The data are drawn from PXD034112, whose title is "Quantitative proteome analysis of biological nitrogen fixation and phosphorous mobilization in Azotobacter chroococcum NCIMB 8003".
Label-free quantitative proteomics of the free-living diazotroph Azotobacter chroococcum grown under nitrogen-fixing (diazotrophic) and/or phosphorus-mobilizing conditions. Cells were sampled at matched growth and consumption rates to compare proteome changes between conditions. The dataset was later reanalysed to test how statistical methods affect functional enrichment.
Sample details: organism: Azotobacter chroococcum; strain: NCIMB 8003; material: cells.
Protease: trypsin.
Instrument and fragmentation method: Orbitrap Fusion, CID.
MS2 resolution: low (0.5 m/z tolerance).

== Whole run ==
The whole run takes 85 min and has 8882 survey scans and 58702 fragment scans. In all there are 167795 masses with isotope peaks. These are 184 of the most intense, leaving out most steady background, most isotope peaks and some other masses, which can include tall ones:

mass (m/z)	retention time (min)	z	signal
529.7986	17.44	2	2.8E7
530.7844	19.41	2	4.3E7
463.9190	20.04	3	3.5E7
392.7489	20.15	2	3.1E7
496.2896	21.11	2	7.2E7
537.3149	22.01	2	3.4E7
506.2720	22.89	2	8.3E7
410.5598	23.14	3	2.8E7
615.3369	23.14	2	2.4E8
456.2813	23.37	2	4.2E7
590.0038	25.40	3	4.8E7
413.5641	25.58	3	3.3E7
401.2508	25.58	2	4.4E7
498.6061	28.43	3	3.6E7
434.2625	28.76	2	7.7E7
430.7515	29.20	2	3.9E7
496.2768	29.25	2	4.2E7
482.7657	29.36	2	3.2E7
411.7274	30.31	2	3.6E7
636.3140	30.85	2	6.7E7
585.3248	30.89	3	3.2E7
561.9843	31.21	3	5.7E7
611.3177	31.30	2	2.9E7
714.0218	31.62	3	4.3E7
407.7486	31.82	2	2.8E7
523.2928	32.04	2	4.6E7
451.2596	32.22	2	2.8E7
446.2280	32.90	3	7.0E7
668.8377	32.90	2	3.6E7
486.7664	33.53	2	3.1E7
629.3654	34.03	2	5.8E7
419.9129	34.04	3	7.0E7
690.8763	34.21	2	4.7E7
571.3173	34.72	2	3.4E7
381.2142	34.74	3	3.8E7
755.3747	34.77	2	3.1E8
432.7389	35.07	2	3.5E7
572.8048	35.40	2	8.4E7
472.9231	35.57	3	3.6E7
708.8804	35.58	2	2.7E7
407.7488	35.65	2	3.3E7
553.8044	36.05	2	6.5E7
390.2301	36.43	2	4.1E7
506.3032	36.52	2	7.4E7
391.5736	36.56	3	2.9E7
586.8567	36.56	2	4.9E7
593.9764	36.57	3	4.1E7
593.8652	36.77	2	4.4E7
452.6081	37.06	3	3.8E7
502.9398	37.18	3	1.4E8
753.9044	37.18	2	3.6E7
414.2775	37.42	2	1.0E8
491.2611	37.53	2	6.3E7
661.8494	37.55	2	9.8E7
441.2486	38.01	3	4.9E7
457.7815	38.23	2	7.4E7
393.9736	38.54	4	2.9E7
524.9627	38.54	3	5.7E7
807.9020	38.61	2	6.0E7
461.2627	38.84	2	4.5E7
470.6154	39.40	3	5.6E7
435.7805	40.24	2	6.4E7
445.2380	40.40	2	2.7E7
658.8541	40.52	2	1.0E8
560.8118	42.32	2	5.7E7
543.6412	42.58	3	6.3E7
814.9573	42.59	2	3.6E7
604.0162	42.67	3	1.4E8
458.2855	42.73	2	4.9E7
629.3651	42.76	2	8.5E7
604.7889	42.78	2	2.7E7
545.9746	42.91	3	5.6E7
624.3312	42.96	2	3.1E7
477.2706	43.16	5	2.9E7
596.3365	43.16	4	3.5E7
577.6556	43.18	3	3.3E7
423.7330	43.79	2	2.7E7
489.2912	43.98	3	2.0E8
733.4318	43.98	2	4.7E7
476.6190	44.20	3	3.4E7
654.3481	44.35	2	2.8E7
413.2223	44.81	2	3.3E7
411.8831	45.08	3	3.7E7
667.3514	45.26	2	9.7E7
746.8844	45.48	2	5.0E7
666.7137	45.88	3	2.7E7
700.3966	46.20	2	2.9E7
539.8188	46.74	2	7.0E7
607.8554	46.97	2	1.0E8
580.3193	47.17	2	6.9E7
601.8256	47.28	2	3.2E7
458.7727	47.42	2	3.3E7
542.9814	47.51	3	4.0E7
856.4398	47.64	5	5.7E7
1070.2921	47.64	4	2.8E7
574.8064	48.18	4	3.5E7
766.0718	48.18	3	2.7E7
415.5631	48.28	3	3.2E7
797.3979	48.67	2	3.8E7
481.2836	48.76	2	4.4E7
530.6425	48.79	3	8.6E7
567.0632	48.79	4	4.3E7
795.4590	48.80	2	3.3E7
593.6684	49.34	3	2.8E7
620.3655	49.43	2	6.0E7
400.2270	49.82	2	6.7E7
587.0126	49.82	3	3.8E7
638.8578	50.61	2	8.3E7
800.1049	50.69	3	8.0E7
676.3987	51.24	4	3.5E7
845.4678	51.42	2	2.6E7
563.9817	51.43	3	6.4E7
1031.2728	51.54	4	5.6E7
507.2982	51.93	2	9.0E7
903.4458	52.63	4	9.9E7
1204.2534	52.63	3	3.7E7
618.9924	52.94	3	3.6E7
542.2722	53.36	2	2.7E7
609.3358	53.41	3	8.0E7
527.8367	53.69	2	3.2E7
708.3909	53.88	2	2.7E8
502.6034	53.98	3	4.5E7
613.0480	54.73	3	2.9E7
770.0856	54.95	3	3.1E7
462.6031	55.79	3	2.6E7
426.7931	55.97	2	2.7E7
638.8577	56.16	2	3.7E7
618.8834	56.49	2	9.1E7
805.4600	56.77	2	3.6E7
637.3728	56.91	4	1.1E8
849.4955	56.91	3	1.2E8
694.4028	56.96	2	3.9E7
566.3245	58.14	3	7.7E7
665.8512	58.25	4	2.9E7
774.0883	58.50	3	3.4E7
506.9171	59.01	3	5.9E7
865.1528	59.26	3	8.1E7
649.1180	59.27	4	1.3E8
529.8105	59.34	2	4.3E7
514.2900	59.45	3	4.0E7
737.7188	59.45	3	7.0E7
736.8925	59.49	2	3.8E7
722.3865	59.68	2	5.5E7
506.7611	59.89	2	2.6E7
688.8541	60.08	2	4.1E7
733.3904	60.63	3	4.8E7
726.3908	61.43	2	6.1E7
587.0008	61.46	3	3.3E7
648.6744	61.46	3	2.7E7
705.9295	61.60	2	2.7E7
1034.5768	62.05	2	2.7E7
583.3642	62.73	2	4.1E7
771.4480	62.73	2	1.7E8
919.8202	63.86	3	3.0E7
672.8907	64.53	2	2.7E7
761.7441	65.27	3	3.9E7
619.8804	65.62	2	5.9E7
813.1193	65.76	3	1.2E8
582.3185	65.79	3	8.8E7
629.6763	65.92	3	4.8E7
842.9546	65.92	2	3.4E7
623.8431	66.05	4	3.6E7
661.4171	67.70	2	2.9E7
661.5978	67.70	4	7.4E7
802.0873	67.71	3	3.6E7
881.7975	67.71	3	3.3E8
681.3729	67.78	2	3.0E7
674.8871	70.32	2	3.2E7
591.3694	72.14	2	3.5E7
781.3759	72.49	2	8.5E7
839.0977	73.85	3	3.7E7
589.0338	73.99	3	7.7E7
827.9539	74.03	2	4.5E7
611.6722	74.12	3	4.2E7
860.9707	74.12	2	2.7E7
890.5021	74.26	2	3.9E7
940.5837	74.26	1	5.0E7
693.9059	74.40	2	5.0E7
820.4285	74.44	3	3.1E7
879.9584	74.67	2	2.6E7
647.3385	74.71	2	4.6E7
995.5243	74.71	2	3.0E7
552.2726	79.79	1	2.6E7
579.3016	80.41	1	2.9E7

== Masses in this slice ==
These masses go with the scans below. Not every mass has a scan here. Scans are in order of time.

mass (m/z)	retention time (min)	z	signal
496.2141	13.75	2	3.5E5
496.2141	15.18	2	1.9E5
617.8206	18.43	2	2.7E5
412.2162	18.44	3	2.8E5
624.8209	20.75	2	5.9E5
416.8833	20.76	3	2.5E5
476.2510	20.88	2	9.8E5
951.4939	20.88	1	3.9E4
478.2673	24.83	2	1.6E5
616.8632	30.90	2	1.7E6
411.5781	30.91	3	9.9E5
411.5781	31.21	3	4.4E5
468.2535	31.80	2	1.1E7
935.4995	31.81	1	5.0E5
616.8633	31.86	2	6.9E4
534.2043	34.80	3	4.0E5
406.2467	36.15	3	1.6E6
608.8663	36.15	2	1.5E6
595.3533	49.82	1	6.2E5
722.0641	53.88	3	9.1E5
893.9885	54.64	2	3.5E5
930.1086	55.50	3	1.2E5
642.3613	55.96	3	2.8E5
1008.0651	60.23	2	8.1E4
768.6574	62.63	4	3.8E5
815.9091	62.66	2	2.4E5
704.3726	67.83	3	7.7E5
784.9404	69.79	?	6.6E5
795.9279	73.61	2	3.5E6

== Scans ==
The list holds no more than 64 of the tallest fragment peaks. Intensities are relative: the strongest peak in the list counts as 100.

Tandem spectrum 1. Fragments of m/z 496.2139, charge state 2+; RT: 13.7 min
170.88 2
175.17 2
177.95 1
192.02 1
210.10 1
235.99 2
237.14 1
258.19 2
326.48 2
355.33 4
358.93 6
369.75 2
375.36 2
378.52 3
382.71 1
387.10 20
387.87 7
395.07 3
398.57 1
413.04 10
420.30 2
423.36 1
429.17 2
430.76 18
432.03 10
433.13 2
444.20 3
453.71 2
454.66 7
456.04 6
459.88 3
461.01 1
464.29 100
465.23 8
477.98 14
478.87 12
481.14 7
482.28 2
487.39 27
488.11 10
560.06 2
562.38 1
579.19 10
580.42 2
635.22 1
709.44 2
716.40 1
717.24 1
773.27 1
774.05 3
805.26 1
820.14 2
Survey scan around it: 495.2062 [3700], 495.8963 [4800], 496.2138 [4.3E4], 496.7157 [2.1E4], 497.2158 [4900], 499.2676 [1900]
Best match: MSGHM[+15.9949]GAER
Certainty: 99%
Peak assignments:
170.88 2 none
175.17 2 none
177.95 1 none
192.02 1 none
210.10 1 none
235.99 2 none
237.14 1 none
258.19 2 none
326.48 2 none
355.33 4 none
358.93 6 none
369.75 2 none
375.36 2 none
378.52 3 none
382.71 1 none
387.10 20 y7 2+
387.87 7 none
395.07 3 b4-H2O
398.57 1 none
413.04 10 b4
420.30 2 none
423.36 1 none
429.17 2 none
430.76 18 y8 2+
432.03 10 y4
433.13 2 y4 13C
444.20 3 none
453.71 2 none
454.66 7 none
456.04 6 none
459.88 3 none
461.01 1 none
464.29 100 none
465.23 8 none
477.98 14 none
478.87 12 none
481.14 7 none
482.28 2 none
487.39 27 parent-H2O 2+
488.11 10 parent-NH3 2+
560.06 2 none
562.38 1 none
579.19 10 y5
580.42 2 none
635.22 1 none
709.44 2 none
716.40 1 none
717.24 1 none
773.27 1 none
774.05 3 none
805.26 1 none
820.14 2 none

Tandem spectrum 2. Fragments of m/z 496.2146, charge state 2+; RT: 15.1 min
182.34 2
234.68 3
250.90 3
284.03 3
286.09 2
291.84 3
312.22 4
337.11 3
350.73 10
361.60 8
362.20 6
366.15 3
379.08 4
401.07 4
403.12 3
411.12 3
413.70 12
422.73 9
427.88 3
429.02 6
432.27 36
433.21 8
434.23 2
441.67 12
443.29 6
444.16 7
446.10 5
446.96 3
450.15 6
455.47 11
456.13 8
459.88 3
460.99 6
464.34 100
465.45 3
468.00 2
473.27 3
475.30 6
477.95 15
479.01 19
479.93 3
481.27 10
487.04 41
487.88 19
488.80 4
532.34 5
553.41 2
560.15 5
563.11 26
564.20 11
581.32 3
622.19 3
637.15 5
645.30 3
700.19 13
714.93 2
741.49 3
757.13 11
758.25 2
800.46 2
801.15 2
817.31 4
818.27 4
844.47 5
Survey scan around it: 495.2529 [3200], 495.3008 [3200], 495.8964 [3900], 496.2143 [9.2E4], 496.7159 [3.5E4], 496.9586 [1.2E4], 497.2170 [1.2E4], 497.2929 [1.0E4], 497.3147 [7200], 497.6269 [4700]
Best match: M[+15.9949]SGHMGAER
Certainty: 99%
Peak assignments:
182.34 2 none
234.68 3 none
250.90 3 none
284.03 3 none
286.09 2 y2-H2O
291.84 3 none
312.22 4 none
337.11 3 none
350.73 10 y6 2+
361.60 8 none
362.20 6 none
366.15 3 none
379.08 4 none
401.07 4 a4
403.12 3 none
411.12 3 b4-H2O
413.70 12 y8-H2O 2+
422.73 9 y8 2+
427.88 3 none
429.02 6 b4
432.27 36 y4
433.21 8 y4 13C
434.23 2 none
441.67 12 none
443.29 6 none
444.16 7 none
446.10 5 none
446.96 3 none
450.15 6 none
455.47 11 none
456.13 8 none
459.88 3 none
460.99 6 none
464.34 100 none
465.45 3 none
468.00 2 none
473.27 3 none
475.30 6 none
477.95 15 none
479.01 19 none
479.93 3 none
481.27 10 none
487.04 41 parent-H2O 2+
487.88 19 none
488.80 4 none
532.34 5 none
553.41 2 none
560.15 5 b5
563.11 26 y5
564.20 11 y5 13C
581.32 3 none
622.19 3 none
637.15 5 none
645.30 3 none
700.19 13 y6
714.93 2 none
741.49 3 none
757.13 11 y7
758.25 2 y7 13C
800.46 2 none
801.15 2 none
817.31 4 b8
818.27 4 none
844.47 5 none

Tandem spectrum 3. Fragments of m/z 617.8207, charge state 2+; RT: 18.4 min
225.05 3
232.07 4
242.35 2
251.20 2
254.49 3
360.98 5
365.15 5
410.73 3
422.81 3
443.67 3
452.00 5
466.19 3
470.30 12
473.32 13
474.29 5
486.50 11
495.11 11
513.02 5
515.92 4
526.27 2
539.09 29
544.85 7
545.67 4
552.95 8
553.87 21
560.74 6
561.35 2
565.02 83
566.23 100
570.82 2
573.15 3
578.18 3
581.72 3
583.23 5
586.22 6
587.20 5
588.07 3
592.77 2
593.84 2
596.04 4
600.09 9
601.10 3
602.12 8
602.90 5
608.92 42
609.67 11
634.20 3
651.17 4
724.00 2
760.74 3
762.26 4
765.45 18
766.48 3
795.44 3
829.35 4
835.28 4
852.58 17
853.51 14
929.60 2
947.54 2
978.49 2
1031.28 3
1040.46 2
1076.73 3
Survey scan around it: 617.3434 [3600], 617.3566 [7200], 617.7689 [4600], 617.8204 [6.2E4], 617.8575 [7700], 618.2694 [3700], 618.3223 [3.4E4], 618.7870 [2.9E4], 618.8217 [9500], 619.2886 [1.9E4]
Best match: SASHSYEIRGK
Certainty: 99%
Peak assignments:
225.05 3 none
232.07 4 none
242.35 2 none
251.20 2 none
254.49 3 none
360.98 5 none
365.15 5 b4-H2O
410.73 3 none
422.81 3 none
443.67 3 none
452.00 5 none
466.19 3 none
470.30 12 b5
473.32 13 y4
474.29 5 y4 13C
486.50 11 y8-H2O 2+
495.11 11 y8 2+
513.02 5 none
515.92 4 none
526.27 2 none
539.09 29 y9 2+
544.85 7 none
545.67 4 none
552.95 8 none
553.87 21 none
560.74 6 none
561.35 2 none
565.02 83 none
566.23 100 none
570.82 2 none
573.15 3 none
578.18 3 none
581.72 3 none
583.23 5 none
586.22 6 none
587.20 5 none
588.07 3 none
592.77 2 none
593.84 2 none
596.04 4 none
600.09 9 none
601.10 3 none
602.12 8 y5
602.90 5 none
608.92 42 parent-H2O 2+
609.67 11 none
634.20 3 none
651.17 4 none
724.00 2 none
760.74 3 none
762.26 4 b7
765.45 18 y6
766.48 3 y6 13C
795.44 3 none
829.35 4 none
835.28 4 none
852.58 17 y7
853.51 14 none
929.60 2 none
947.54 2 none
978.49 2 none
1031.28 3 none
1040.46 2 none
1076.73 3 none

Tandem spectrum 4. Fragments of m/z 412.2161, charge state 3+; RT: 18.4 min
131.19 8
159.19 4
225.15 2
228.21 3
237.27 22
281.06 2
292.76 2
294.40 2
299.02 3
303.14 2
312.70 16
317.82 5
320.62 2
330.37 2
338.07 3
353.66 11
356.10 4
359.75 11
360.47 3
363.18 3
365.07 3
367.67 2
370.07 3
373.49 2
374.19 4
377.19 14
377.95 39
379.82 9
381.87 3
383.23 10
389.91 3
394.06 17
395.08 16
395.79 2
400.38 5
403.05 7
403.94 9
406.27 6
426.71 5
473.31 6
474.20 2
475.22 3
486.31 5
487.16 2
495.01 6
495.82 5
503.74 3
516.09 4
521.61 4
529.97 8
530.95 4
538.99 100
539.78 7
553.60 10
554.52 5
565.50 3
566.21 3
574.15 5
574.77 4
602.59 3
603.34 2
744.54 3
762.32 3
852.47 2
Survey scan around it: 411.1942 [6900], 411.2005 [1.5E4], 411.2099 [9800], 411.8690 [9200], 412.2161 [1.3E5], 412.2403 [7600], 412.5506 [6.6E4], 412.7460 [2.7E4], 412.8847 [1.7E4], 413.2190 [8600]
The same neutral mass as scan 3, at another charge and at about the same time. Recurring here: that scan's b7, y4, y7 and y9 2+.
Best match: SASHSYEIRGK
Certainty: 99%
Peak assignments:
131.19 8 a2
159.19 4 b2
225.15 2 none
228.21 3 none
237.27 22 y4 2+
281.06 2 none
292.76 2 none
294.40 2 none
299.02 3 none
303.14 2 none
312.70 16 none
317.82 5 none
320.62 2 none
330.37 2 none
338.07 3 none
353.66 11 y9-H2O 3+
356.10 4 none
359.75 11 y9 3+
360.47 3 none
363.18 3 none
365.07 3 none
367.67 2 none
370.07 3 none
373.49 2 none
374.19 4 none
377.19 14 none
377.95 39 none
379.82 9 none
381.87 3 none
383.23 10 b4 or y6 2+
389.91 3 none
394.06 17 none
395.08 16 none
395.79 2 none
400.38 5 none
403.05 7 none
403.94 9 none
406.27 6 none
426.71 5 y7 2+
473.31 6 y4
474.20 2 y4 13C
475.22 3 none
486.31 5 none
487.16 2 none
495.01 6 none
495.82 5 none
503.74 3 none
516.09 4 none
521.61 4 none
529.97 8 none
530.95 4 none
538.99 100 y9 2+
539.78 7 none
553.60 10 none
554.52 5 none
565.50 3 none
566.21 3 none
574.15 5 none
574.77 4 none
602.59 3 none
603.34 2 none
744.54 3 none
762.32 3 b7
852.47 2 y7

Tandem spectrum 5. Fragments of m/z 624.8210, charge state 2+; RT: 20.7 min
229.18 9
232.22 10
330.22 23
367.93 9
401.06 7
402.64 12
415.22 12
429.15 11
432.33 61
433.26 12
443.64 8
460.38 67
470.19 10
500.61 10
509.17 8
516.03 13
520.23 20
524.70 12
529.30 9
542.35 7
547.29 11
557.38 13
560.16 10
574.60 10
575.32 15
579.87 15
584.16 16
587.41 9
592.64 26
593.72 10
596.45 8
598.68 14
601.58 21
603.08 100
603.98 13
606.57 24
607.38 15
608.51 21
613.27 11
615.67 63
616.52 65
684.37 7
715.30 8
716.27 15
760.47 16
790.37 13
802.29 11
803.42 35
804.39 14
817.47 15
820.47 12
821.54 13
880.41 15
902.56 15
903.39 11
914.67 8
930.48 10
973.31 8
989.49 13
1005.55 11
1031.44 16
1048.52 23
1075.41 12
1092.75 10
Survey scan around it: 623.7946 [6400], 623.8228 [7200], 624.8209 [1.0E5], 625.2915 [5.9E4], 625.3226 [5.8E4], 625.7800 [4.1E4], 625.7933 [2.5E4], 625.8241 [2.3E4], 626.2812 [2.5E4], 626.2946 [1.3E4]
Best match: TVEVSGEDRTR
Certainty: 99%
Peak assignments:
229.18 9 none
232.22 10 none
330.22 23 b3
367.93 9 none
401.06 7 a4
402.64 12 none
415.22 12 y3-NH3
429.15 11 b4
432.33 61 y3
433.26 12 y3 13C
443.64 8 none
460.38 67 y8 2+
470.19 10 none
500.61 10 none
509.17 8 none
516.03 13 none
520.23 20 none
524.70 12 none
529.30 9 none
542.35 7 none
547.29 11 y4
557.38 13 none
560.16 10 none
574.60 10 y10 2+
575.32 15 none
579.87 15 none
584.16 16 none
587.41 9 none
592.64 26 none
593.72 10 none
596.45 8 none
598.68 14 none
601.58 21 none
603.08 100 none
603.98 13 none
606.57 24 none
607.38 15 none
608.51 21 none
613.27 11 none
615.67 63 parent-H2O 2+
616.52 65 none
684.37 7 b7-H2O
715.30 8 y6-H2O
716.27 15 none
760.47 16 none
790.37 13 none
802.29 11 none
803.42 35 y7-NH3
804.39 14 y7-NH3 13C
817.47 15 b8
820.47 12 y7
821.54 13 none
880.41 15 none
902.56 15 none
903.39 11 none
914.67 8 none
930.48 10 none
973.31 8 b9
989.49 13 none
1005.55 11 none
1031.44 16 none
1048.52 23 y9
1075.41 12 none
1092.75 10 none

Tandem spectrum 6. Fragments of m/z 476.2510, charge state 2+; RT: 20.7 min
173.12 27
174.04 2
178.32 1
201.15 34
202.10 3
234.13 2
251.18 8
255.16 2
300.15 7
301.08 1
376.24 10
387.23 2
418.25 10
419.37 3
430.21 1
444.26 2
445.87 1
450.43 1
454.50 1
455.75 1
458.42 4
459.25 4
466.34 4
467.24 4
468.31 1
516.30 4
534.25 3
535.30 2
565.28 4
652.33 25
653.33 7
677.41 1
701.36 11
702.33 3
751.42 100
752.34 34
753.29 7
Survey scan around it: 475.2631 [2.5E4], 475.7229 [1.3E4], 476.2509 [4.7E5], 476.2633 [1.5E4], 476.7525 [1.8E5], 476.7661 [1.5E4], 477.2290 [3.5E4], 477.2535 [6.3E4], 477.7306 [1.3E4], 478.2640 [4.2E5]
Best match: TVVSM[+15.9949]PSSK
Certainty: 99%
Peak assignments:
173.12 27 a2
174.04 2 none
178.32 1 none
201.15 34 b2
202.10 3 none
234.13 2 y2
251.18 8 none
255.16 2 none
300.15 7 b3
301.08 1 none
376.24 10 y7 2+
387.23 2 b4
418.25 10 y4
419.37 3 y4 13C
430.21 1 none
444.26 2 none
445.87 1 none
450.43 1 none
454.50 1 none
455.75 1 none
458.42 4 none
459.25 4 none
466.34 4 none
467.24 4 parent-H2O 2+
468.31 1 none
516.30 4 b5-H2O
534.25 3 b5
535.30 2 none
565.28 4 y5
652.33 25 y6
653.33 7 y6 13C
677.41 1 none
701.36 11 b7-NH3
702.33 3 b7-NH3 13C
751.42 100 y7
752.34 34 y7 13C
753.29 7 none

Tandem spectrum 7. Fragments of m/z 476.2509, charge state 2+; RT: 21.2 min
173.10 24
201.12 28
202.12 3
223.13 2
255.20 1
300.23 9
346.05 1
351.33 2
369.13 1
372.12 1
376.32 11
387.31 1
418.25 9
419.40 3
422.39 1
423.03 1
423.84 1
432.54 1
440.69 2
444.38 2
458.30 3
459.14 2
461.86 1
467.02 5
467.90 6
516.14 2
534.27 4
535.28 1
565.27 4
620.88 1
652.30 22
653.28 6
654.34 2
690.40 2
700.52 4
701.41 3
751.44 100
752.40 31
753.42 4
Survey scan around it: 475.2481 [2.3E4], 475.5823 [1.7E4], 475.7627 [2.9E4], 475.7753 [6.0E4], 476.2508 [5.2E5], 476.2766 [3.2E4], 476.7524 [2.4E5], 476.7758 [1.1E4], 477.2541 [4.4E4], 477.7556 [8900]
The same precursor as scan 6. The peaks in common include scan 6's b2, b3, b5, y4, y5, y6, y7 and y7 2+.
Best match: TVVSM[+15.9949]PSSK
Certainty: 99%
Peak assignments:
173.10 24 a2
201.12 28 b2
202.12 3 none
223.13 2 none
255.20 1 none
300.23 9 b3
346.05 1 none
351.33 2 none
369.13 1 none
372.12 1 none
376.32 11 y7 2+
387.31 1 none
418.25 9 y4
419.40 3 y4 13C
422.39 1 none
423.03 1 none
423.84 1 none
432.54 1 none
440.69 2 none
444.38 2 none
458.30 3 none
459.14 2 none
461.86 1 none
467.02 5 none
467.90 6 none
516.14 2 b5-H2O
534.27 4 b5
535.28 1 b5 13C
565.27 4 y5
620.88 1 none
652.30 22 y6
653.28 6 y6 13C
654.34 2 none
690.40 2 a7
700.52 4 none
701.41 3 none
751.44 100 y7
752.40 31 y7 13C
753.42 4 none

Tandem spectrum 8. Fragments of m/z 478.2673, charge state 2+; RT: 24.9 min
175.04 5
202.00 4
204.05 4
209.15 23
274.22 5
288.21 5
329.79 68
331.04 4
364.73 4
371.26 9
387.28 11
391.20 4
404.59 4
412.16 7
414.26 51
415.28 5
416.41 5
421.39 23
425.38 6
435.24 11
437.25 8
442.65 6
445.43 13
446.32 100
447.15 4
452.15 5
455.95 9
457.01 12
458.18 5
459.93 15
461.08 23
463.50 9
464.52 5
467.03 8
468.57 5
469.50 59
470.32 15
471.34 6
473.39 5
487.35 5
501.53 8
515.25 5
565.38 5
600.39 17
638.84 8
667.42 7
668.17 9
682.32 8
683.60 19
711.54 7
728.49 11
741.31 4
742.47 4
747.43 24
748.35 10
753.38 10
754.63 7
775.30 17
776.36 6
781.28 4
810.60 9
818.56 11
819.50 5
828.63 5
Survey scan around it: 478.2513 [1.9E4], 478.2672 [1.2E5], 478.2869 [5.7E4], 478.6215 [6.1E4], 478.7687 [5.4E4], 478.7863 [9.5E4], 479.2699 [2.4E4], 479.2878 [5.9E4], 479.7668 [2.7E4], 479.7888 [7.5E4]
Best match: HAM[+15.9949]LAQLR
Certainty: 98%
Peak assignments:
175.04 5 none
202.00 4 none
204.05 4 none
209.15 23 b2
274.22 5 none
288.21 5 y2
329.79 68 none
331.04 4 none
364.73 4 none
371.26 9 none
387.28 11 none
391.20 4 none
404.59 4 none
412.16 7 none
414.26 51 none
415.28 5 none
416.41 5 none
421.39 23 none
425.38 6 none
435.24 11 none
437.25 8 none
442.65 6 none
445.43 13 none
446.32 100 none
447.15 4 none
452.15 5 none
455.95 9 none
457.01 12 none
458.18 5 none
459.93 15 none
461.08 23 none
463.50 9 none
464.52 5 none
467.03 8 none
468.57 5 none
469.50 59 parent-H2O 2+
470.32 15 none
471.34 6 none
473.39 5 none
487.35 5 y4
501.53 8 none
515.25 5 none
565.38 5 none
600.39 17 y5
638.84 8 none
667.42 7 none
668.17 9 none
682.32 8 none
683.60 19 none
711.54 7 none
728.49 11 none
741.31 4 none
742.47 4 none
747.43 24 y6
748.35 10 y6 13C
753.38 10 none
754.63 7 none
775.30 17 none
776.36 6 none
781.28 4 none
810.60 9 none
818.56 11 y7
819.50 5 y7 13C
828.63 5 none

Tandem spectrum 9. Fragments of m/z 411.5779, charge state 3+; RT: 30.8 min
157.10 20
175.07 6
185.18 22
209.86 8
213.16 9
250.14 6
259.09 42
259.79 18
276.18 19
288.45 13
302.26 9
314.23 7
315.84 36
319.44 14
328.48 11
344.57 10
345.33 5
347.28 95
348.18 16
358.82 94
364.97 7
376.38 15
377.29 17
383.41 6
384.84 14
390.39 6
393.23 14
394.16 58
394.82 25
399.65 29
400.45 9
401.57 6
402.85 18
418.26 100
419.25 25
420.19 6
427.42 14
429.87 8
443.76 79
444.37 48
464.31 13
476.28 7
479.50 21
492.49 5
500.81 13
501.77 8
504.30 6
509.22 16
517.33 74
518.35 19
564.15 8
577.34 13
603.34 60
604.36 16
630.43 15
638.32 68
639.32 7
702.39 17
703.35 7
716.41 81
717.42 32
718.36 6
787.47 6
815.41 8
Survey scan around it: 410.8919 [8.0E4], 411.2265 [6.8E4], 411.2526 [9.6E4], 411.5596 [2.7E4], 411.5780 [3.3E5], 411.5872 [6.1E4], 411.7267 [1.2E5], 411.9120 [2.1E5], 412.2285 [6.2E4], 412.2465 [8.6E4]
Best match: M[+15.9949]KEVVIVAATR
Certainty: 99%
Peak assignments:
157.10 20 y1-H2O
175.07 6 y1
185.18 22 none
209.86 8 y4 2+
213.16 9 none
250.14 6 y5-H2O 2+
259.09 42 y5 2+ or b2-NH3
259.79 18 none
276.18 19 y2 or b2
288.45 13 none
302.26 9 b5 2+
314.23 7 none
315.84 36 y6 2+
319.44 14 none
328.48 11 none
344.57 10 none
345.33 5 none
347.28 95 y3
348.18 16 none
358.82 94 b6 2+
364.97 7 none
376.38 15 none
377.29 17 a3
383.41 6 none
384.84 14 none
390.39 6 none
393.23 14 none
394.16 58 none
394.82 25 none
399.65 29 none
400.45 9 none
401.57 6 none
402.85 18 none
418.26 100 y4
419.25 25 y4 13C
420.19 6 none
427.42 14 none
429.87 8 none
443.76 79 b8 2+
444.37 48 none
464.31 13 none
476.28 7 a4
479.50 21 y9 2+ or b9 2+
492.49 5 none
500.81 13 none
501.77 8 none
504.30 6 b4
509.22 16 none
517.33 74 y5
518.35 19 y5 13C
564.15 8 none
577.34 13 none
603.34 60 b5
604.36 16 b5 13C
630.43 15 y6
638.32 68 none
639.32 7 none
702.39 17 none
703.35 7 none
716.41 81 b6
717.42 32 b6 13C
718.36 6 none
787.47 6 none
815.41 8 b7

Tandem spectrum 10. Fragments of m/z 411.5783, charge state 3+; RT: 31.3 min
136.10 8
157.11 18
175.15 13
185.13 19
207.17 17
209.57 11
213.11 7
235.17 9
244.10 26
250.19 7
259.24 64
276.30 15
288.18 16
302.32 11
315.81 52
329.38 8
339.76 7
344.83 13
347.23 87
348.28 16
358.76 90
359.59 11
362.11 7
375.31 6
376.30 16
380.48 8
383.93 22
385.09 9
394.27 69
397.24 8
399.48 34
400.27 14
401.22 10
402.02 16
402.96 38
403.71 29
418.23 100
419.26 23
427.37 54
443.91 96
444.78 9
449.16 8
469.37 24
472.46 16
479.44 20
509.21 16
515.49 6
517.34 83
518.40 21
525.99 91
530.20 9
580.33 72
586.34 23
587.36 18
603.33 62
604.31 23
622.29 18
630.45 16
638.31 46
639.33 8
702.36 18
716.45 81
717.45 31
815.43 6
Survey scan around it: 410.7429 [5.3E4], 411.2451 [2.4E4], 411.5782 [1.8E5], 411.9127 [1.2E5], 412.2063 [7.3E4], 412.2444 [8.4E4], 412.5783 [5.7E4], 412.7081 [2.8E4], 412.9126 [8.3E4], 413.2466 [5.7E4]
The same precursor as scan 9. Shared peaks include scan 9's b7, b8 2+, y1, y3, y4, y5, y6 and y6 2+.
Best match: M[+15.9949]KEVVIVAATR
Certainty: 99%
Peak assignments:
136.10 8 none
157.11 18 y1-H2O
175.15 13 y1
185.13 19 none
207.17 17 none
209.57 11 none
213.11 7 none
235.17 9 none
244.10 26 none
250.19 7 y5-H2O 2+
259.24 64 y5 2+
276.30 15 y2 or b2
288.18 16 none
302.32 11 b5 2+
315.81 52 y6 2+
329.38 8 none
339.76 7 none
344.83 13 none
347.23 87 y3
348.28 16 none
358.76 90 b6 2+
359.59 11 none
362.11 7 none
375.31 6 none
376.30 16 none
380.48 8 none
383.93 22 none
385.09 9 none
394.27 69 none
397.24 8 none
399.48 34 none
400.27 14 none
401.22 10 none
402.02 16 none
402.96 38 none
403.71 29 none
418.23 100 y4
419.26 23 y4 13C
427.37 54 none
443.91 96 b8 2+
444.78 9 none
449.16 8 none
469.37 24 none
472.46 16 none
479.44 20 y9 2+ or b9 2+
509.21 16 none
515.49 6 none
517.34 83 y5
518.40 21 y5 13C
525.99 91 none
530.20 9 none
580.33 72 none
586.34 23 none
587.36 18 none
603.33 62 b5
604.31 23 b5 13C
622.29 18 none
630.45 16 y6
638.31 46 none
639.33 8 none
702.36 18 none
716.45 81 b6
717.45 31 b6 13C
815.43 6 b7

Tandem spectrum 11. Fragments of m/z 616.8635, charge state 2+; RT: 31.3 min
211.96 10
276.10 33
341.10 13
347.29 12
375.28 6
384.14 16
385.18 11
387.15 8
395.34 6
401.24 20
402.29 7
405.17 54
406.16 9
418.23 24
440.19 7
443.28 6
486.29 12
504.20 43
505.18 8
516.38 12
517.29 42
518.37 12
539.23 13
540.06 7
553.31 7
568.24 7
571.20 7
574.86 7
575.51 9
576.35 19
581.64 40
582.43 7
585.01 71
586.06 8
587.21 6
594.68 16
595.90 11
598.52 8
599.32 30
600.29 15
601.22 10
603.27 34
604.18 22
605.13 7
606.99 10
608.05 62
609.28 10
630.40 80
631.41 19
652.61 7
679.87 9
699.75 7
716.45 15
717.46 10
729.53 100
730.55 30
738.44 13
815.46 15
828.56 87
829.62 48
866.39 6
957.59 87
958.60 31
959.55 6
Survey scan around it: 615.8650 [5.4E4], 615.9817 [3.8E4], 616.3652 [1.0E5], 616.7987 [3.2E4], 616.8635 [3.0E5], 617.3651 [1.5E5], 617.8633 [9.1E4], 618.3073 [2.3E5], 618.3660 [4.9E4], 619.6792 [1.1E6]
The same neutral mass as scan 9, in a different charge state. Shared peaks include that scan's b4, b5, b6, b7, y3, y4, y5 and y6.
Best match: M[+15.9949]KEVVIVAATR
Certainty: 99%
Peak assignments:
211.96 10 none
276.10 33 y2 or b2
341.10 13 none
347.29 12 y3
375.28 6 none
384.14 16 none
385.18 11 none
387.15 8 b3-H2O
395.34 6 none
401.24 20 y4-NH3
402.29 7 y4-NH3 13C
405.17 54 b3
406.16 9 b3 13C
418.23 24 y4
440.19 7 none
443.28 6 none
486.29 12 b4-H2O
504.20 43 b4
505.18 8 b4 13C
516.38 12 none
517.29 42 y5
518.37 12 y5 13C
539.23 13 none
540.06 7 none
553.31 7 none
568.24 7 none
571.20 7 none
574.86 7 none
575.51 9 none
576.35 19 none
581.64 40 none
582.43 7 none
585.01 71 none
586.06 8 none
587.21 6 none
594.68 16 none
595.90 11 none
598.52 8 none
599.32 30 none
600.29 15 none
601.22 10 none
603.27 34 b5
604.18 22 none
605.13 7 none
606.99 10 none
608.05 62 parent-H2O 2+
609.28 10 none
630.40 80 y6
631.41 19 y6 13C
652.61 7 none
679.87 9 none
699.75 7 none
716.45 15 b6
717.46 10 none
729.53 100 y7
730.55 30 y7 13C
738.44 13 none
815.46 15 b7
828.56 87 y8
829.62 48 y8 13C
866.39 6 none
957.59 87 y9
958.60 31 y9 13C
959.55 6 none

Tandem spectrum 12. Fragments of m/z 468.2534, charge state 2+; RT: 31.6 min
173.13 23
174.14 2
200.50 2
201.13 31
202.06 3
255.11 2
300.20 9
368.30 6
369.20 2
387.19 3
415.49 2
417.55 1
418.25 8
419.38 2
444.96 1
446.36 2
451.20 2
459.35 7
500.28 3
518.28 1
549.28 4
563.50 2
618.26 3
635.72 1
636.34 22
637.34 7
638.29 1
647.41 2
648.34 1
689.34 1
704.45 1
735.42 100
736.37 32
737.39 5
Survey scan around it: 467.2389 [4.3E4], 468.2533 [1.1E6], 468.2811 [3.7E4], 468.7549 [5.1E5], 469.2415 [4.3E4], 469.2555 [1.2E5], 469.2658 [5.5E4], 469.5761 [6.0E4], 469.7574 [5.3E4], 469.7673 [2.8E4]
Compared with scan 7, this peptide measures about 16.00 Da lighter. Recurring here: that scan's b2, b3 and y4. Moved by the same mass, divided by the ion's charge: that scan's b5 to 518.28, y5 to 549.28, y6 to 636.34, y7 to 735.42, y7 2+ to 368.30.
Best match: TVVSMPSSK
Certainty: 99%
Peak assignments:
173.13 23 a2
174.14 2 none
200.50 2 none
201.13 31 b2
202.06 3 none
255.11 2 none
300.20 9 b3
368.30 6 y7 2+
369.20 2 none
387.19 3 b4
415.49 2 none
417.55 1 none
418.25 8 y4
419.38 2 y4 13C
444.96 1 none
446.36 2 none
451.20 2 none
459.35 7 parent-H2O 2+
500.28 3 b5-H2O
518.28 1 b5
549.28 4 y5
563.50 2 none
618.26 3 y6-H2O
635.72 1 none
636.34 22 y6
637.34 7 y6 13C
638.29 1 none
647.41 2 none
648.34 1 none
689.34 1 none
704.45 1 none
735.42 100 y7
736.37 32 y7 13C
737.39 5 none

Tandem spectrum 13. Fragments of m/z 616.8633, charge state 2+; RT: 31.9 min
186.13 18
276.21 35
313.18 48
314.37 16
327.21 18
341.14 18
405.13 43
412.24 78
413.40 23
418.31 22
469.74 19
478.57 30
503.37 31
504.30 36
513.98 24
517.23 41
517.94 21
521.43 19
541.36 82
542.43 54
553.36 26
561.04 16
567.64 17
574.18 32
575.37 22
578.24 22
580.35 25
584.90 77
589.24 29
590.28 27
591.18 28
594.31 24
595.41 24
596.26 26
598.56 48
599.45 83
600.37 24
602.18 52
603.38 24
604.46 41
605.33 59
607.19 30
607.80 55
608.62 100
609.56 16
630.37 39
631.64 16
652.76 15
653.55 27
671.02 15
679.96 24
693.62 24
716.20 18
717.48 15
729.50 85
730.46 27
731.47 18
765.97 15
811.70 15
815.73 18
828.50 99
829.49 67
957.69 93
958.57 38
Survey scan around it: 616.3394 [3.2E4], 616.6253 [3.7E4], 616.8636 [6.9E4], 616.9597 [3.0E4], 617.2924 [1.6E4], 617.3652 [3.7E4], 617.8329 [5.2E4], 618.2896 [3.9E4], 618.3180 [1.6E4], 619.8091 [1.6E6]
The same neutral mass as scan 9, in a different charge state. Recurring here: scan 9's b4, y4, y5 and y6.
Best match: M[+15.9949]KEVVIVAATR
Certainty: 99%
Peak assignments:
186.13 18 none
276.21 35 y2 or b2
313.18 48 none
314.37 16 none
327.21 18 none
341.14 18 none
405.13 43 b3
412.24 78 none
413.40 23 none
418.31 22 y4
469.74 19 none
478.57 30 none
503.37 31 none
504.30 36 b4
513.98 24 none
517.23 41 y5
517.94 21 none
521.43 19 none
541.36 82 none
542.43 54 none
553.36 26 none
561.04 16 none
567.64 17 none
574.18 32 none
575.37 22 none
578.24 22 none
580.35 25 none
584.90 77 none
589.24 29 none
590.28 27 none
591.18 28 none
594.31 24 none
595.41 24 none
596.26 26 none
598.56 48 none
599.45 83 none
600.37 24 none
602.18 52 none
603.38 24 none
604.46 41 none
605.33 59 none
607.19 30 none
607.80 55 parent-H2O 2+
608.62 100 none
609.56 16 none
630.37 39 y6
631.64 16 none
652.76 15 none
653.55 27 none
671.02 15 none
679.96 24 none
693.62 24 none
716.20 18 none
717.48 15 none
729.50 85 y7
730.46 27 y7 13C
731.47 18 none
765.97 15 none
811.70 15 none
815.73 18 none
828.50 99 y8
829.49 67 y8 13C
957.69 93 y9
958.57 38 y9 13C

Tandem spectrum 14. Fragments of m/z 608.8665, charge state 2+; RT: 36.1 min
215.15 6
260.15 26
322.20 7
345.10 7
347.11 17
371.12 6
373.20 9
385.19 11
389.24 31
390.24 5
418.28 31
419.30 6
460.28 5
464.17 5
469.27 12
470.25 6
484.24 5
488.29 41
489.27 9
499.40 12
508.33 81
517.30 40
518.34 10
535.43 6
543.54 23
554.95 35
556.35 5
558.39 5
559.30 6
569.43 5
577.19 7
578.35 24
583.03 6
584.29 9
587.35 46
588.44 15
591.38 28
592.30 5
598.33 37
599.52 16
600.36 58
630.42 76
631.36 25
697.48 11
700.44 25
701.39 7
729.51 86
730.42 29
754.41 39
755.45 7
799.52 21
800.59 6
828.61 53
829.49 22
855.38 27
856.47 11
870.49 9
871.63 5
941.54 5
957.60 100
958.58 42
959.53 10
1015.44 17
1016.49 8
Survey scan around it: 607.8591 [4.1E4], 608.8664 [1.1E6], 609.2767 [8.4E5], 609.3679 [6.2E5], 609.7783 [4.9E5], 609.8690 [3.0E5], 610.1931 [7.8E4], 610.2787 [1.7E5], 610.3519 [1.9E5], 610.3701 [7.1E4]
Relative to scan 9, this peptide measures about 15.99 Da lighter. Recurring here: that scan's y3, y4, y5 and y6. Moved by the same mass: that scan's b4 to 488.29, b5 to 587.35, b6 to 700.44, b7 to 799.52.
Best match: MKEVVIVAATR
Certainty: 99%
Peak assignments:
215.15 6 none
260.15 26 b2
322.20 7 none
345.10 7 none
347.11 17 y3
371.12 6 b3-H2O
373.20 9 none
385.19 11 none
389.24 31 b3
390.24 5 b3 13C
418.28 31 y4
419.30 6 y4 13C
460.28 5 a4
464.17 5 none
469.27 12 none
470.25 6 none
484.24 5 none
488.29 41 b4
489.27 9 b4 13C
499.40 12 y5-H2O
508.33 81 none
517.30 40 y5
518.34 10 y5 13C
535.43 6 none
543.54 23 y10 2+
554.95 35 none
556.35 5 none
558.39 5 none
559.30 6 a5
569.43 5 b5-H2O
577.19 7 none
578.35 24 none
583.03 6 none
584.29 9 none
587.35 46 b5
588.44 15 b5 13C
591.38 28 none
592.30 5 none
598.33 37 none
599.52 16 none
600.36 58 none
630.42 76 y6
631.36 25 y6 13C
697.48 11 none
700.44 25 b6
701.39 7 b6 13C
729.51 86 y7
730.42 29 y7 13C
754.41 39 none
755.45 7 none
799.52 21 b7
800.59 6 b7 13C
828.61 53 y8
829.49 22 y8 13C
855.38 27 none
856.47 11 none
870.49 9 b8
871.63 5 b8 13C
941.54 5 b9
957.60 100 y9
958.58 42 y9 13C
959.53 10 none
1015.44 17 none
1016.49 8 none

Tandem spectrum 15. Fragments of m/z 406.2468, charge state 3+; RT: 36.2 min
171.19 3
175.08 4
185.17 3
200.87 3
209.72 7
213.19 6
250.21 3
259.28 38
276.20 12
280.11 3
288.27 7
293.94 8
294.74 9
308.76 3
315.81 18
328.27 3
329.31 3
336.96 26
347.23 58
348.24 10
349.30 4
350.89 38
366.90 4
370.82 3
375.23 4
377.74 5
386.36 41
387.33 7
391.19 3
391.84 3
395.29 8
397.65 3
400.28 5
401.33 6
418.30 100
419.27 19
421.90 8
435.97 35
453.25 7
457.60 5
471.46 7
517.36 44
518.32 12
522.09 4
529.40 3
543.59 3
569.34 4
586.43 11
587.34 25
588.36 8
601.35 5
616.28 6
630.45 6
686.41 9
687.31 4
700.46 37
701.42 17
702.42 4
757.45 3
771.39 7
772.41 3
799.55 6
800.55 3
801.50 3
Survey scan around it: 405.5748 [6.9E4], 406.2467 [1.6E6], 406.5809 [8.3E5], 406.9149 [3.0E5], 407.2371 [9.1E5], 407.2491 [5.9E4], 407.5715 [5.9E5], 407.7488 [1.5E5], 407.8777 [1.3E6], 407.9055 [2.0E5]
The same neutral mass as scan 14, in a different charge state and at about the same time. The peaks in common include scan 14's b5, b6, b7, y3, y4, y5 and y6.
Best match: MKEVVIVAATR
Certainty: 99%
Peak assignments:
171.19 3 none
175.08 4 y1
185.17 3 none
200.87 3 none
209.72 7 none
213.19 6 none
250.21 3 none
259.28 38 y5 2+
276.20 12 y2
280.11 3 none
288.27 7 none
293.94 8 none
294.74 9 none
308.76 3 none
315.81 18 y6 2+
328.27 3 none
329.31 3 none
336.96 26 none
347.23 58 y3
348.24 10 none
349.30 4 none
350.89 38 b6 2+
366.90 4 none
370.82 3 none
375.23 4 none
377.74 5 none
386.36 41 none
387.33 7 none
391.19 3 none
391.84 3 none
395.29 8 none
397.65 3 none
400.28 5 none
401.33 6 none
418.30 100 y4
419.27 19 y4 13C
421.90 8 none
435.97 35 b8 2+
453.25 7 none
457.60 5 none
471.46 7 none
517.36 44 y5
518.32 12 y5 13C
522.09 4 none
529.40 3 none
543.59 3 none
569.34 4 b5-H2O
586.43 11 none
587.34 25 b5
588.36 8 b5 13C
601.35 5 none
616.28 6 none
630.45 6 y6
686.41 9 none
687.31 4 none
700.46 37 b6
701.42 17 b6 13C
702.42 4 none
757.45 3 none
771.39 7 none
772.41 3 none
799.55 6 b7
800.55 3 b7 13C
801.50 3 none

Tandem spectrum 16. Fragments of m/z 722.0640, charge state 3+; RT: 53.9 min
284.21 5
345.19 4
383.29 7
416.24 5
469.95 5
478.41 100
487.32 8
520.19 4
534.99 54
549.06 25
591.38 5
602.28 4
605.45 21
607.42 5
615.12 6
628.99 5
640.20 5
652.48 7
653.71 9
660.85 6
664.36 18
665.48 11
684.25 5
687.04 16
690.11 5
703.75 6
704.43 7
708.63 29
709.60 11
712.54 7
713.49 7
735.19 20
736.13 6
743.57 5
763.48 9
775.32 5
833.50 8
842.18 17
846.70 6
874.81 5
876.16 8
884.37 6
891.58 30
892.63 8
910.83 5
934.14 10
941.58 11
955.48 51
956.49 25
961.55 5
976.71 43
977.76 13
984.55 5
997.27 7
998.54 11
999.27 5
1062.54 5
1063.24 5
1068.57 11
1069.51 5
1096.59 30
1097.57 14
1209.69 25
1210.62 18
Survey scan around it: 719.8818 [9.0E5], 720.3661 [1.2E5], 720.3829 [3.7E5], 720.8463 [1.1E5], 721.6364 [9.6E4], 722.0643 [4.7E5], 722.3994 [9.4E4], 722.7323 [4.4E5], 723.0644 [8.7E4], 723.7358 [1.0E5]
Best match: VLAVVEQHGYLPDQQAAGLR
Certainty: 99%
Peak assignments:
284.21 5 b3
345.19 4 y3
383.29 7 b4
416.24 5 y4
469.95 5 none
478.41 100 y9 2+
487.32 8 y5
520.19 4 none
534.99 54 y10 2+
549.06 25 b10 2+
591.38 5 none
602.28 4 none
605.45 21 b11 2+
607.42 5 none
615.12 6 none
628.99 5 none
640.20 5 none
652.48 7 none
653.71 9 b12 2+
660.85 6 none
664.36 18 none
665.48 11 none
684.25 5 none
687.04 16 none
690.11 5 none
703.75 6 none
704.43 7 none
708.63 29 none
709.60 11 none
712.54 7 none
713.49 7 none
735.19 20 none
736.13 6 none
743.57 5 y7
763.48 9 none
775.32 5 b14 2+
833.50 8 none
842.18 17 y15 2+
846.70 6 none
874.81 5 none
876.16 8 none
884.37 6 none
891.58 30 y16 2+
892.63 8 none
910.83 5 none
934.14 10 none
941.58 11 none
955.48 51 y9
956.49 25 y9 13C
961.55 5 none
976.71 43 y18 2+
977.76 13 none
984.55 5 none
997.27 7 none
998.54 11 none
999.27 5 none
1062.54 5 none
1063.24 5 none
1068.57 11 y10
1069.51 5 y10 13C
1096.59 30 b10
1097.57 14 b10 13C
1209.69 25 b11
1210.62 18 b11 13C

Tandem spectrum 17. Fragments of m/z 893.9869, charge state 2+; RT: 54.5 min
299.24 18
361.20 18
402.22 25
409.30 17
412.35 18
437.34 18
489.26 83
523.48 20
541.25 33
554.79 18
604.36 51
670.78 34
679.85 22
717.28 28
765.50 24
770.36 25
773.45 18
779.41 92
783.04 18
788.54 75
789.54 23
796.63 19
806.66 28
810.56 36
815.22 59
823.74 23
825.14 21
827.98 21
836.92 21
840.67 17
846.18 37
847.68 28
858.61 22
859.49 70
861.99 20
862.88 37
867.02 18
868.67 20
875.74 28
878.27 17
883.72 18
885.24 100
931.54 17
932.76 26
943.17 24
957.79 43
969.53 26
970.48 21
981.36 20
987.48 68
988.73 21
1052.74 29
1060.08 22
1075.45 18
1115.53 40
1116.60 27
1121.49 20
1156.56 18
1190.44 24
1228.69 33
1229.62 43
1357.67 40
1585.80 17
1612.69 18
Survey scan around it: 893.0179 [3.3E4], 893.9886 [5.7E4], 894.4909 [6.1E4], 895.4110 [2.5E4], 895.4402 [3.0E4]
Best match: SAGTLELQQAAIDKWR
Certainty: 99%
Peak assignments:
299.24 18 b4-H2O
361.20 18 y2
402.22 25 a5
409.30 17 none
412.35 18 none
437.34 18 none
489.26 83 y3
523.48 20 none
541.25 33 b6-H2O
554.79 18 none
604.36 51 y4
670.78 34 none
679.85 22 y11 2+
717.28 28 y5
765.50 24 none
770.36 25 y6-H2O
773.45 18 none
779.41 92 none
783.04 18 none
788.54 75 y6
789.54 23 y6 13C
796.63 19 none
806.66 28 none
810.56 36 none
815.22 59 y14 2+
823.74 23 none
825.14 21 none
827.98 21 none
836.92 21 none
840.67 17 none
846.18 37 none
847.68 28 none
858.61 22 none
859.49 70 y7
861.99 20 none
862.88 37 none
867.02 18 none
868.67 20 none
875.74 28 none
878.27 17 none
883.72 18 none
885.24 100 parent-H2O 2+
931.54 17 none
932.76 26 none
943.17 24 none
957.79 43 none
969.53 26 y8-H2O
970.48 21 none
981.36 20 none
987.48 68 y8
988.73 21 none
1052.74 29 none
1060.08 22 none
1075.45 18 none
1115.53 40 y9
1116.60 27 y9 13C
1121.49 20 none
1156.56 18 none
1190.44 24 none
1228.69 33 y10
1229.62 43 none
1357.67 40 y11
1585.80 17 none
1612.69 18 b15

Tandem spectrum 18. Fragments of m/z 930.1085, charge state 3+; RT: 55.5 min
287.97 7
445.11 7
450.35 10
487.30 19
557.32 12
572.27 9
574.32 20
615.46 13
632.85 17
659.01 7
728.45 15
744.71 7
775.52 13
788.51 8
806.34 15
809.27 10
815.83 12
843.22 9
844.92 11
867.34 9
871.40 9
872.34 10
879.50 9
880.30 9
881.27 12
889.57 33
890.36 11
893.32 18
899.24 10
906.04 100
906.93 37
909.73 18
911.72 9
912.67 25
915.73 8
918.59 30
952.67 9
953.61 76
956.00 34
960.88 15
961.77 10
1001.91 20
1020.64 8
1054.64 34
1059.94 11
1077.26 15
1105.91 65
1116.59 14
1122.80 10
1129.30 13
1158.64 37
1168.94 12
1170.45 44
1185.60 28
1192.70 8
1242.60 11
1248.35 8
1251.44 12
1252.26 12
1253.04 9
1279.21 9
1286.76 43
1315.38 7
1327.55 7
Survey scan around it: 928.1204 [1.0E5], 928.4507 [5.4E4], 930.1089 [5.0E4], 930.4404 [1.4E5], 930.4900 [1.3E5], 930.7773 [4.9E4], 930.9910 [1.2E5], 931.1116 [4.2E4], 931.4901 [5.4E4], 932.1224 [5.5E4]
Best match: TGQYEGNEVPYASQSQFNVDGRWR
Certainty: 90%
Peak assignments:
287.97 7 y4 2+
445.11 7 none
450.35 10 b4
487.30 19 none
557.32 12 y4-NH3
572.27 9 y14 3+
574.32 20 y4
615.46 13 none
632.85 17 y10 2+
659.01 7 none
728.45 15 none
744.71 7 none
775.52 13 none
788.51 8 y6
806.34 15 b15 2+
809.27 10 none
815.83 12 none
843.22 9 none
844.92 11 none
867.34 9 none
871.40 9 none
872.34 10 none
879.50 9 b8
880.30 9 none
881.27 12 none
889.57 33 none
890.36 11 none
893.32 18 none
899.24 10 none
906.04 100 y15 2+
906.93 37 none
909.73 18 none
911.72 9 none
912.67 25 none
915.73 8 none
918.59 30 none
952.67 9 none
953.61 76 none
956.00 34 none
960.88 15 none
961.77 10 none
1001.91 20 none
1020.64 8 none
1054.64 34 none
1059.94 11 none
1077.26 15 y18 2+
1105.91 65 y19 2+
1116.59 14 none
1122.80 10 none
1129.30 13 none
1158.64 37 none
1168.94 12 none
1170.45 44 y20 2+
1185.60 28 none
1192.70 8 none
1242.60 11 none
1248.35 8 none
1251.44 12 y21 2+
1252.26 12 none
1253.04 9 none
1279.21 9 none
1286.76 43 none
1315.38 7 y22 2+
1327.55 7 none

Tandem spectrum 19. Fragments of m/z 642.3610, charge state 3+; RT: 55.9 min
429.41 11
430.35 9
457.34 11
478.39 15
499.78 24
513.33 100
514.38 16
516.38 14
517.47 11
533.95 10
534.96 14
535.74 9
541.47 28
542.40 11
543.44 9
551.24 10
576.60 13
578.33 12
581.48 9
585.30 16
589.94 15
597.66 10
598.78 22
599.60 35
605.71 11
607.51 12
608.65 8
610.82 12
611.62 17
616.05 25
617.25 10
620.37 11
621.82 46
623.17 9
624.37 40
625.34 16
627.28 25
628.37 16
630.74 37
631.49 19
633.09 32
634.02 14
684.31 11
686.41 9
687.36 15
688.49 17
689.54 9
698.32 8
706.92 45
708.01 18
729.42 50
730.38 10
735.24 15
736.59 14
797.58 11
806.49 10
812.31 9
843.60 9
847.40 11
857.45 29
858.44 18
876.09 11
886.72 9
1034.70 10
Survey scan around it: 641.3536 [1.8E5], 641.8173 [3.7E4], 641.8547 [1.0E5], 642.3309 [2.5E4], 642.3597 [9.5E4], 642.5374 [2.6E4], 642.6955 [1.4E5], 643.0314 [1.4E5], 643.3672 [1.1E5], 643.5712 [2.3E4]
Best match: SGKIAGLEQALQSEPLAGR
Certainty: 99%
Peak assignments:
429.41 11 none
430.35 9 none
457.34 11 b5
478.39 15 b10 2+
499.78 24 none
513.33 100 y5
514.38 16 none
516.38 14 none
517.47 11 none
533.95 10 none
534.96 14 b11 2+
535.74 9 none
541.47 28 none
542.40 11 none
543.44 9 none
551.24 10 none
576.60 13 none
578.33 12 none
581.48 9 none
585.30 16 y11 2+
589.94 15 none
597.66 10 none
598.78 22 b12 2+
599.60 35 none
605.71 11 none
607.51 12 none
608.65 8 none
610.82 12 none
611.62 17 none
616.05 25 none
617.25 10 none
620.37 11 none
621.82 46 none
623.17 9 none
624.37 40 y6-H2O
625.34 16 none
627.28 25 none
628.37 16 none
630.74 37 none
631.49 19 none
633.09 32 none
634.02 14 none
684.31 11 none
686.41 9 none
687.36 15 none
688.49 17 none
689.54 9 none
698.32 8 none
706.92 45 none
708.01 18 none
729.42 50 y7
730.38 10 y7 13C
735.24 15 none
736.59 14 none
797.58 11 none
806.49 10 none
812.31 9 none
843.60 9 none
847.40 11 b17 2+
857.45 29 y8
858.44 18 y8 13C
876.09 11 b18 2+
886.72 9 none
1034.70 10 none

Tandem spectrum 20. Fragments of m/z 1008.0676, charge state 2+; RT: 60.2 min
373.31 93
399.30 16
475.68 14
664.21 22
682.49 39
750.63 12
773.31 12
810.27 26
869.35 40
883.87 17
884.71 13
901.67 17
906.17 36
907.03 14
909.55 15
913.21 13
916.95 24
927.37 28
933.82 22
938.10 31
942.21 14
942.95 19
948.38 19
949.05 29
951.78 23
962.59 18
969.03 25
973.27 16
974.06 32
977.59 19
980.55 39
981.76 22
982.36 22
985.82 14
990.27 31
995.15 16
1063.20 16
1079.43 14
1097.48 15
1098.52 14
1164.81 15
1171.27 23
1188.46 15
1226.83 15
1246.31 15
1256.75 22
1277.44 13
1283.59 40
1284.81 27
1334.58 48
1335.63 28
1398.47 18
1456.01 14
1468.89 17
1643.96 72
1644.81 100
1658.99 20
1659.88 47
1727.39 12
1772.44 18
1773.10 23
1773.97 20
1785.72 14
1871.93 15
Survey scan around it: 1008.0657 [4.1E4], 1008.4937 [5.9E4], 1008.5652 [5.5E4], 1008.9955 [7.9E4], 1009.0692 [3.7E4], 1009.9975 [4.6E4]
Best match: unknown

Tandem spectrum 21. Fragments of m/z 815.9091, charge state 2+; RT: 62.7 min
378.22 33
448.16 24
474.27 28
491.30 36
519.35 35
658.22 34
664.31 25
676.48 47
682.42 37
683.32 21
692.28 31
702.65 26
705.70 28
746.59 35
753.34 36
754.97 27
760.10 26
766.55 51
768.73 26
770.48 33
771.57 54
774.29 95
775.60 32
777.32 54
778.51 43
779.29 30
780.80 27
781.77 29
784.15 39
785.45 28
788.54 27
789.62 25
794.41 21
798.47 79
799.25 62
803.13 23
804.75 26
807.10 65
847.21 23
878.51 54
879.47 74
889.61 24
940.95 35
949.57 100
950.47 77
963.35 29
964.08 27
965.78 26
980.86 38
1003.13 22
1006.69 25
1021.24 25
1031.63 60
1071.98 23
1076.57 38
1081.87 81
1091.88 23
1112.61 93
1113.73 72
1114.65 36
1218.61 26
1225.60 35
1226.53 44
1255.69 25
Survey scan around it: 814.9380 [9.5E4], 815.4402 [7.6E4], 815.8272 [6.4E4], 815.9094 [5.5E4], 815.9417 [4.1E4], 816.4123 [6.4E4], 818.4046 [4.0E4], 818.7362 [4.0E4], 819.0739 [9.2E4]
Best match: AGGGYLYATTDLAAMR
Certainty: 99%
Peak assignments:
378.22 33 none
448.16 24 y4
474.27 28 none
491.30 36 none
519.35 35 b6
658.22 34 none
664.31 25 b7-H2O
676.48 47 y6
682.42 37 b7
683.32 21 b7 13C
692.28 31 none
702.65 26 none
705.70 28 none
746.59 35 none
753.34 36 b8
754.97 27 none
760.10 26 none
766.55 51 none
768.73 26 none
770.48 33 none
771.57 54 none
774.29 95 none
775.60 32 none
777.32 54 y7
778.51 43 none
779.29 30 none
780.80 27 none
781.77 29 none
784.15 39 none
785.45 28 none
788.54 27 none
789.62 25 none
794.41 21 none
798.47 79 none
799.25 62 none
803.13 23 none
804.75 26 none
807.10 65 parent-H2O 2+
847.21 23 none
878.51 54 y8
879.47 74 none
889.61 24 none
940.95 35 none
949.57 100 y9
950.47 77 y9 13C
963.35 29 none
964.08 27 none
965.78 26 none
980.86 38 none
1003.13 22 none
1006.69 25 none
1021.24 25 none
1031.63 60 none
1071.98 23 none
1076.57 38 none
1081.87 81 none
1091.88 23 none
1112.61 93 y10
1113.73 72 y10 13C
1114.65 36 none
1218.61 26 none
1225.60 35 y11
1226.53 44 none
1255.69 25 none

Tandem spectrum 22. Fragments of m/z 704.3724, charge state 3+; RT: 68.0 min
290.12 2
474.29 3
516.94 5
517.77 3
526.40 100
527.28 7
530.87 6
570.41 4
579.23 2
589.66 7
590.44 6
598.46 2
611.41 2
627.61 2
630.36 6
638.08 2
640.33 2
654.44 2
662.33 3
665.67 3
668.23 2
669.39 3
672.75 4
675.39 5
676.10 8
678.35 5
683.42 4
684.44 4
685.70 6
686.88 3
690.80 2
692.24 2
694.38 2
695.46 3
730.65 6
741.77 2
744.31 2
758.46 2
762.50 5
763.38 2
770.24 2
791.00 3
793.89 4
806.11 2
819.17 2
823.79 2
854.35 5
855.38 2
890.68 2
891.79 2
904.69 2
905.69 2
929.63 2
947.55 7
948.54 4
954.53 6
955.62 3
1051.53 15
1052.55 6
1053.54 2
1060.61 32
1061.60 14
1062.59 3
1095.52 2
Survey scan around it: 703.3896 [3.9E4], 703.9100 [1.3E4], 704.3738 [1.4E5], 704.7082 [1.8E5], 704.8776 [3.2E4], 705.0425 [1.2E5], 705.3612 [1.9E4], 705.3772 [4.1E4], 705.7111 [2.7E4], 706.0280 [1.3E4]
Best match: SGKLFEDIGLPPINPQDDR
Certainty: 50%
Next best: SGKLFEDIGLPPLNPQDDR [50%]
Peak assignments, taking the likeliest candidate:
290.12 2 y2
474.29 3 b9 2+
516.94 5 none
517.77 3 none
526.40 100 y9 2+
527.28 7 none
530.87 6 b10 2+
570.41 4 none
579.23 2 none
589.66 7 none
590.44 6 none
598.46 2 none
611.41 2 none
627.61 2 none
630.36 6 y5
638.08 2 none
640.33 2 none
654.44 2 none
662.33 3 b6
665.67 3 none
668.23 2 none
669.39 3 none
672.75 4 none
675.39 5 none
676.10 8 none
678.35 5 none
683.42 4 none
684.44 4 b13 2+
685.70 6 none
686.88 3 none
690.80 2 none
692.24 2 none
694.38 2 none
695.46 3 none
730.65 6 none
741.77 2 none
744.31 2 y6
758.46 2 none
762.50 5 none
763.38 2 none
770.24 2 none
791.00 3 none
793.89 4 none
806.11 2 none
819.17 2 none
823.79 2 none
854.35 5 none
855.38 2 none
890.68 2 none
891.79 2 none
904.69 2 none
905.69 2 none
929.63 2 none
947.55 7 b9
948.54 4 b9 13C
954.53 6 y8
955.62 3 y8 13C
1051.53 15 y9
1052.55 6 y9 13C
1053.54 2 none
1060.61 32 b10
1061.60 14 b10 13C
1062.59 3 none
1095.52 2 none

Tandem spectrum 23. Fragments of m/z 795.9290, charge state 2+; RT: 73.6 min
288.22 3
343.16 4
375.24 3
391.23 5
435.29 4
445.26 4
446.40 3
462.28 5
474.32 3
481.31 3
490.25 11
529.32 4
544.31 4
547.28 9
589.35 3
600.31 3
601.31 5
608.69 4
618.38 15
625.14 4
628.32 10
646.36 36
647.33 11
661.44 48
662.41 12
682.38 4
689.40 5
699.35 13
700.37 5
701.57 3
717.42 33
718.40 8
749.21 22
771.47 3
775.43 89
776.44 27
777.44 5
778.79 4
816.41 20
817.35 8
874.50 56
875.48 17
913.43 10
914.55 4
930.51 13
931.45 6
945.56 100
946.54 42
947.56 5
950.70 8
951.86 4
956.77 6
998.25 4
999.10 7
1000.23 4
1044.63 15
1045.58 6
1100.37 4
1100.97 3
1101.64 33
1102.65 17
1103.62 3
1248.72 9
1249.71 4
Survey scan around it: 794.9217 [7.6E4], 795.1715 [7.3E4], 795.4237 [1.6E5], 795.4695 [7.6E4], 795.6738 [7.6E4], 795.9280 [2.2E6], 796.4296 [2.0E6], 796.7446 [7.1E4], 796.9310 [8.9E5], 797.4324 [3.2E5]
Best match: AGVDFGVAVNPEFLR
Certainty: 99%
Peak assignments:
288.22 3 y2
343.16 4 b4
375.24 3 none
391.23 5 none
435.29 4 y3
445.26 4 none
446.40 3 none
462.28 5 a5
474.32 3 none
481.31 3 none
490.25 11 b5
529.32 4 b6-H2O
544.31 4 none
547.28 9 b6
589.35 3 none
600.31 3 none
601.31 5 none
608.69 4 none
618.38 15 a7
625.14 4 none
628.32 10 b7-H2O
646.36 36 b7
647.33 11 b7 13C
661.44 48 y5
662.41 12 y5 13C
682.38 4 y12 2+
689.40 5 a8
699.35 13 b8-H2O
700.37 5 b8-H2O 13C
701.57 3 none
717.42 33 b8
718.40 8 b8 13C
749.21 22 none
771.47 3 none
775.43 89 y6
776.44 27 y6 13C
777.44 5 none
778.79 4 none
816.41 20 b9
817.35 8 b9 13C
874.50 56 y7
875.48 17 y7 13C
913.43 10 b10-NH3
914.55 4 b10-NH3 13C
930.51 13 b10
931.45 6 b10 13C
945.56 100 y8
946.54 42 y8 13C
947.56 5 none
950.70 8 none
951.86 4 none
956.77 6 none
998.25 4 none
999.10 7 none
1000.23 4 none
1044.63 15 y9
1045.58 6 y9 13C
1100.37 4 none
1100.97 3 none
1101.64 33 y10
1102.65 17 y10 13C
1103.62 3 none
1248.72 9 y11
1249.71 4 y11 13C

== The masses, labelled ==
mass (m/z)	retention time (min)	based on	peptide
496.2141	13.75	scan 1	MSGHM[+15.9949]GAER
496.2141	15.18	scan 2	M[+15.9949]SGHMGAER
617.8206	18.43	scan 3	SASHSYEIRGK
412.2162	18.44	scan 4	SASHSYEIRGK
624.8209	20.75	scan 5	TVEVSGEDRTR
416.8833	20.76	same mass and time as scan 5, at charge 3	TVEVSGEDRTR
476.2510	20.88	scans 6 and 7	TVVSM[+15.9949]PSSK
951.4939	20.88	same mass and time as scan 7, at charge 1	TVVSM[+15.9949]PSSK
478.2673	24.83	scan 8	HAM[+15.9949]LAQLR
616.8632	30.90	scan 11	M[+15.9949]KEVVIVAATR
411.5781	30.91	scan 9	M[+15.9949]KEVVIVAATR
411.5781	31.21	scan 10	M[+15.9949]KEVVIVAATR
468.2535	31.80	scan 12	TVVSMPSSK
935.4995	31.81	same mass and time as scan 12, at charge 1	TVVSMPSSK
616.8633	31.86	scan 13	M[+15.9949]KEVVIVAATR
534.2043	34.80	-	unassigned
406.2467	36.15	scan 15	MKEVVIVAATR
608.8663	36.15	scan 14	MKEVVIVAATR
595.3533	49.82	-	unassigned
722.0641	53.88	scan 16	VLAVVEQHGYLPDQQAAGLR
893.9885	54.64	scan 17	SAGTLELQQAAIDKWR
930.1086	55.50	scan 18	TGQYEGNEVPYASQSQFNVDGRWR
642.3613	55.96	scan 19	SGKIAGLEQALQSEPLAGR
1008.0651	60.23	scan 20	unassigned
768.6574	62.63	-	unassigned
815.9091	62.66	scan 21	AGGGYLYATTDLAAMR
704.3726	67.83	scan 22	SGKLFEDIGLPPINPQDDR (I or L uncertain)
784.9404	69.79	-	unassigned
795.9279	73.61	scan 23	AGVDFGVAVNPEFLR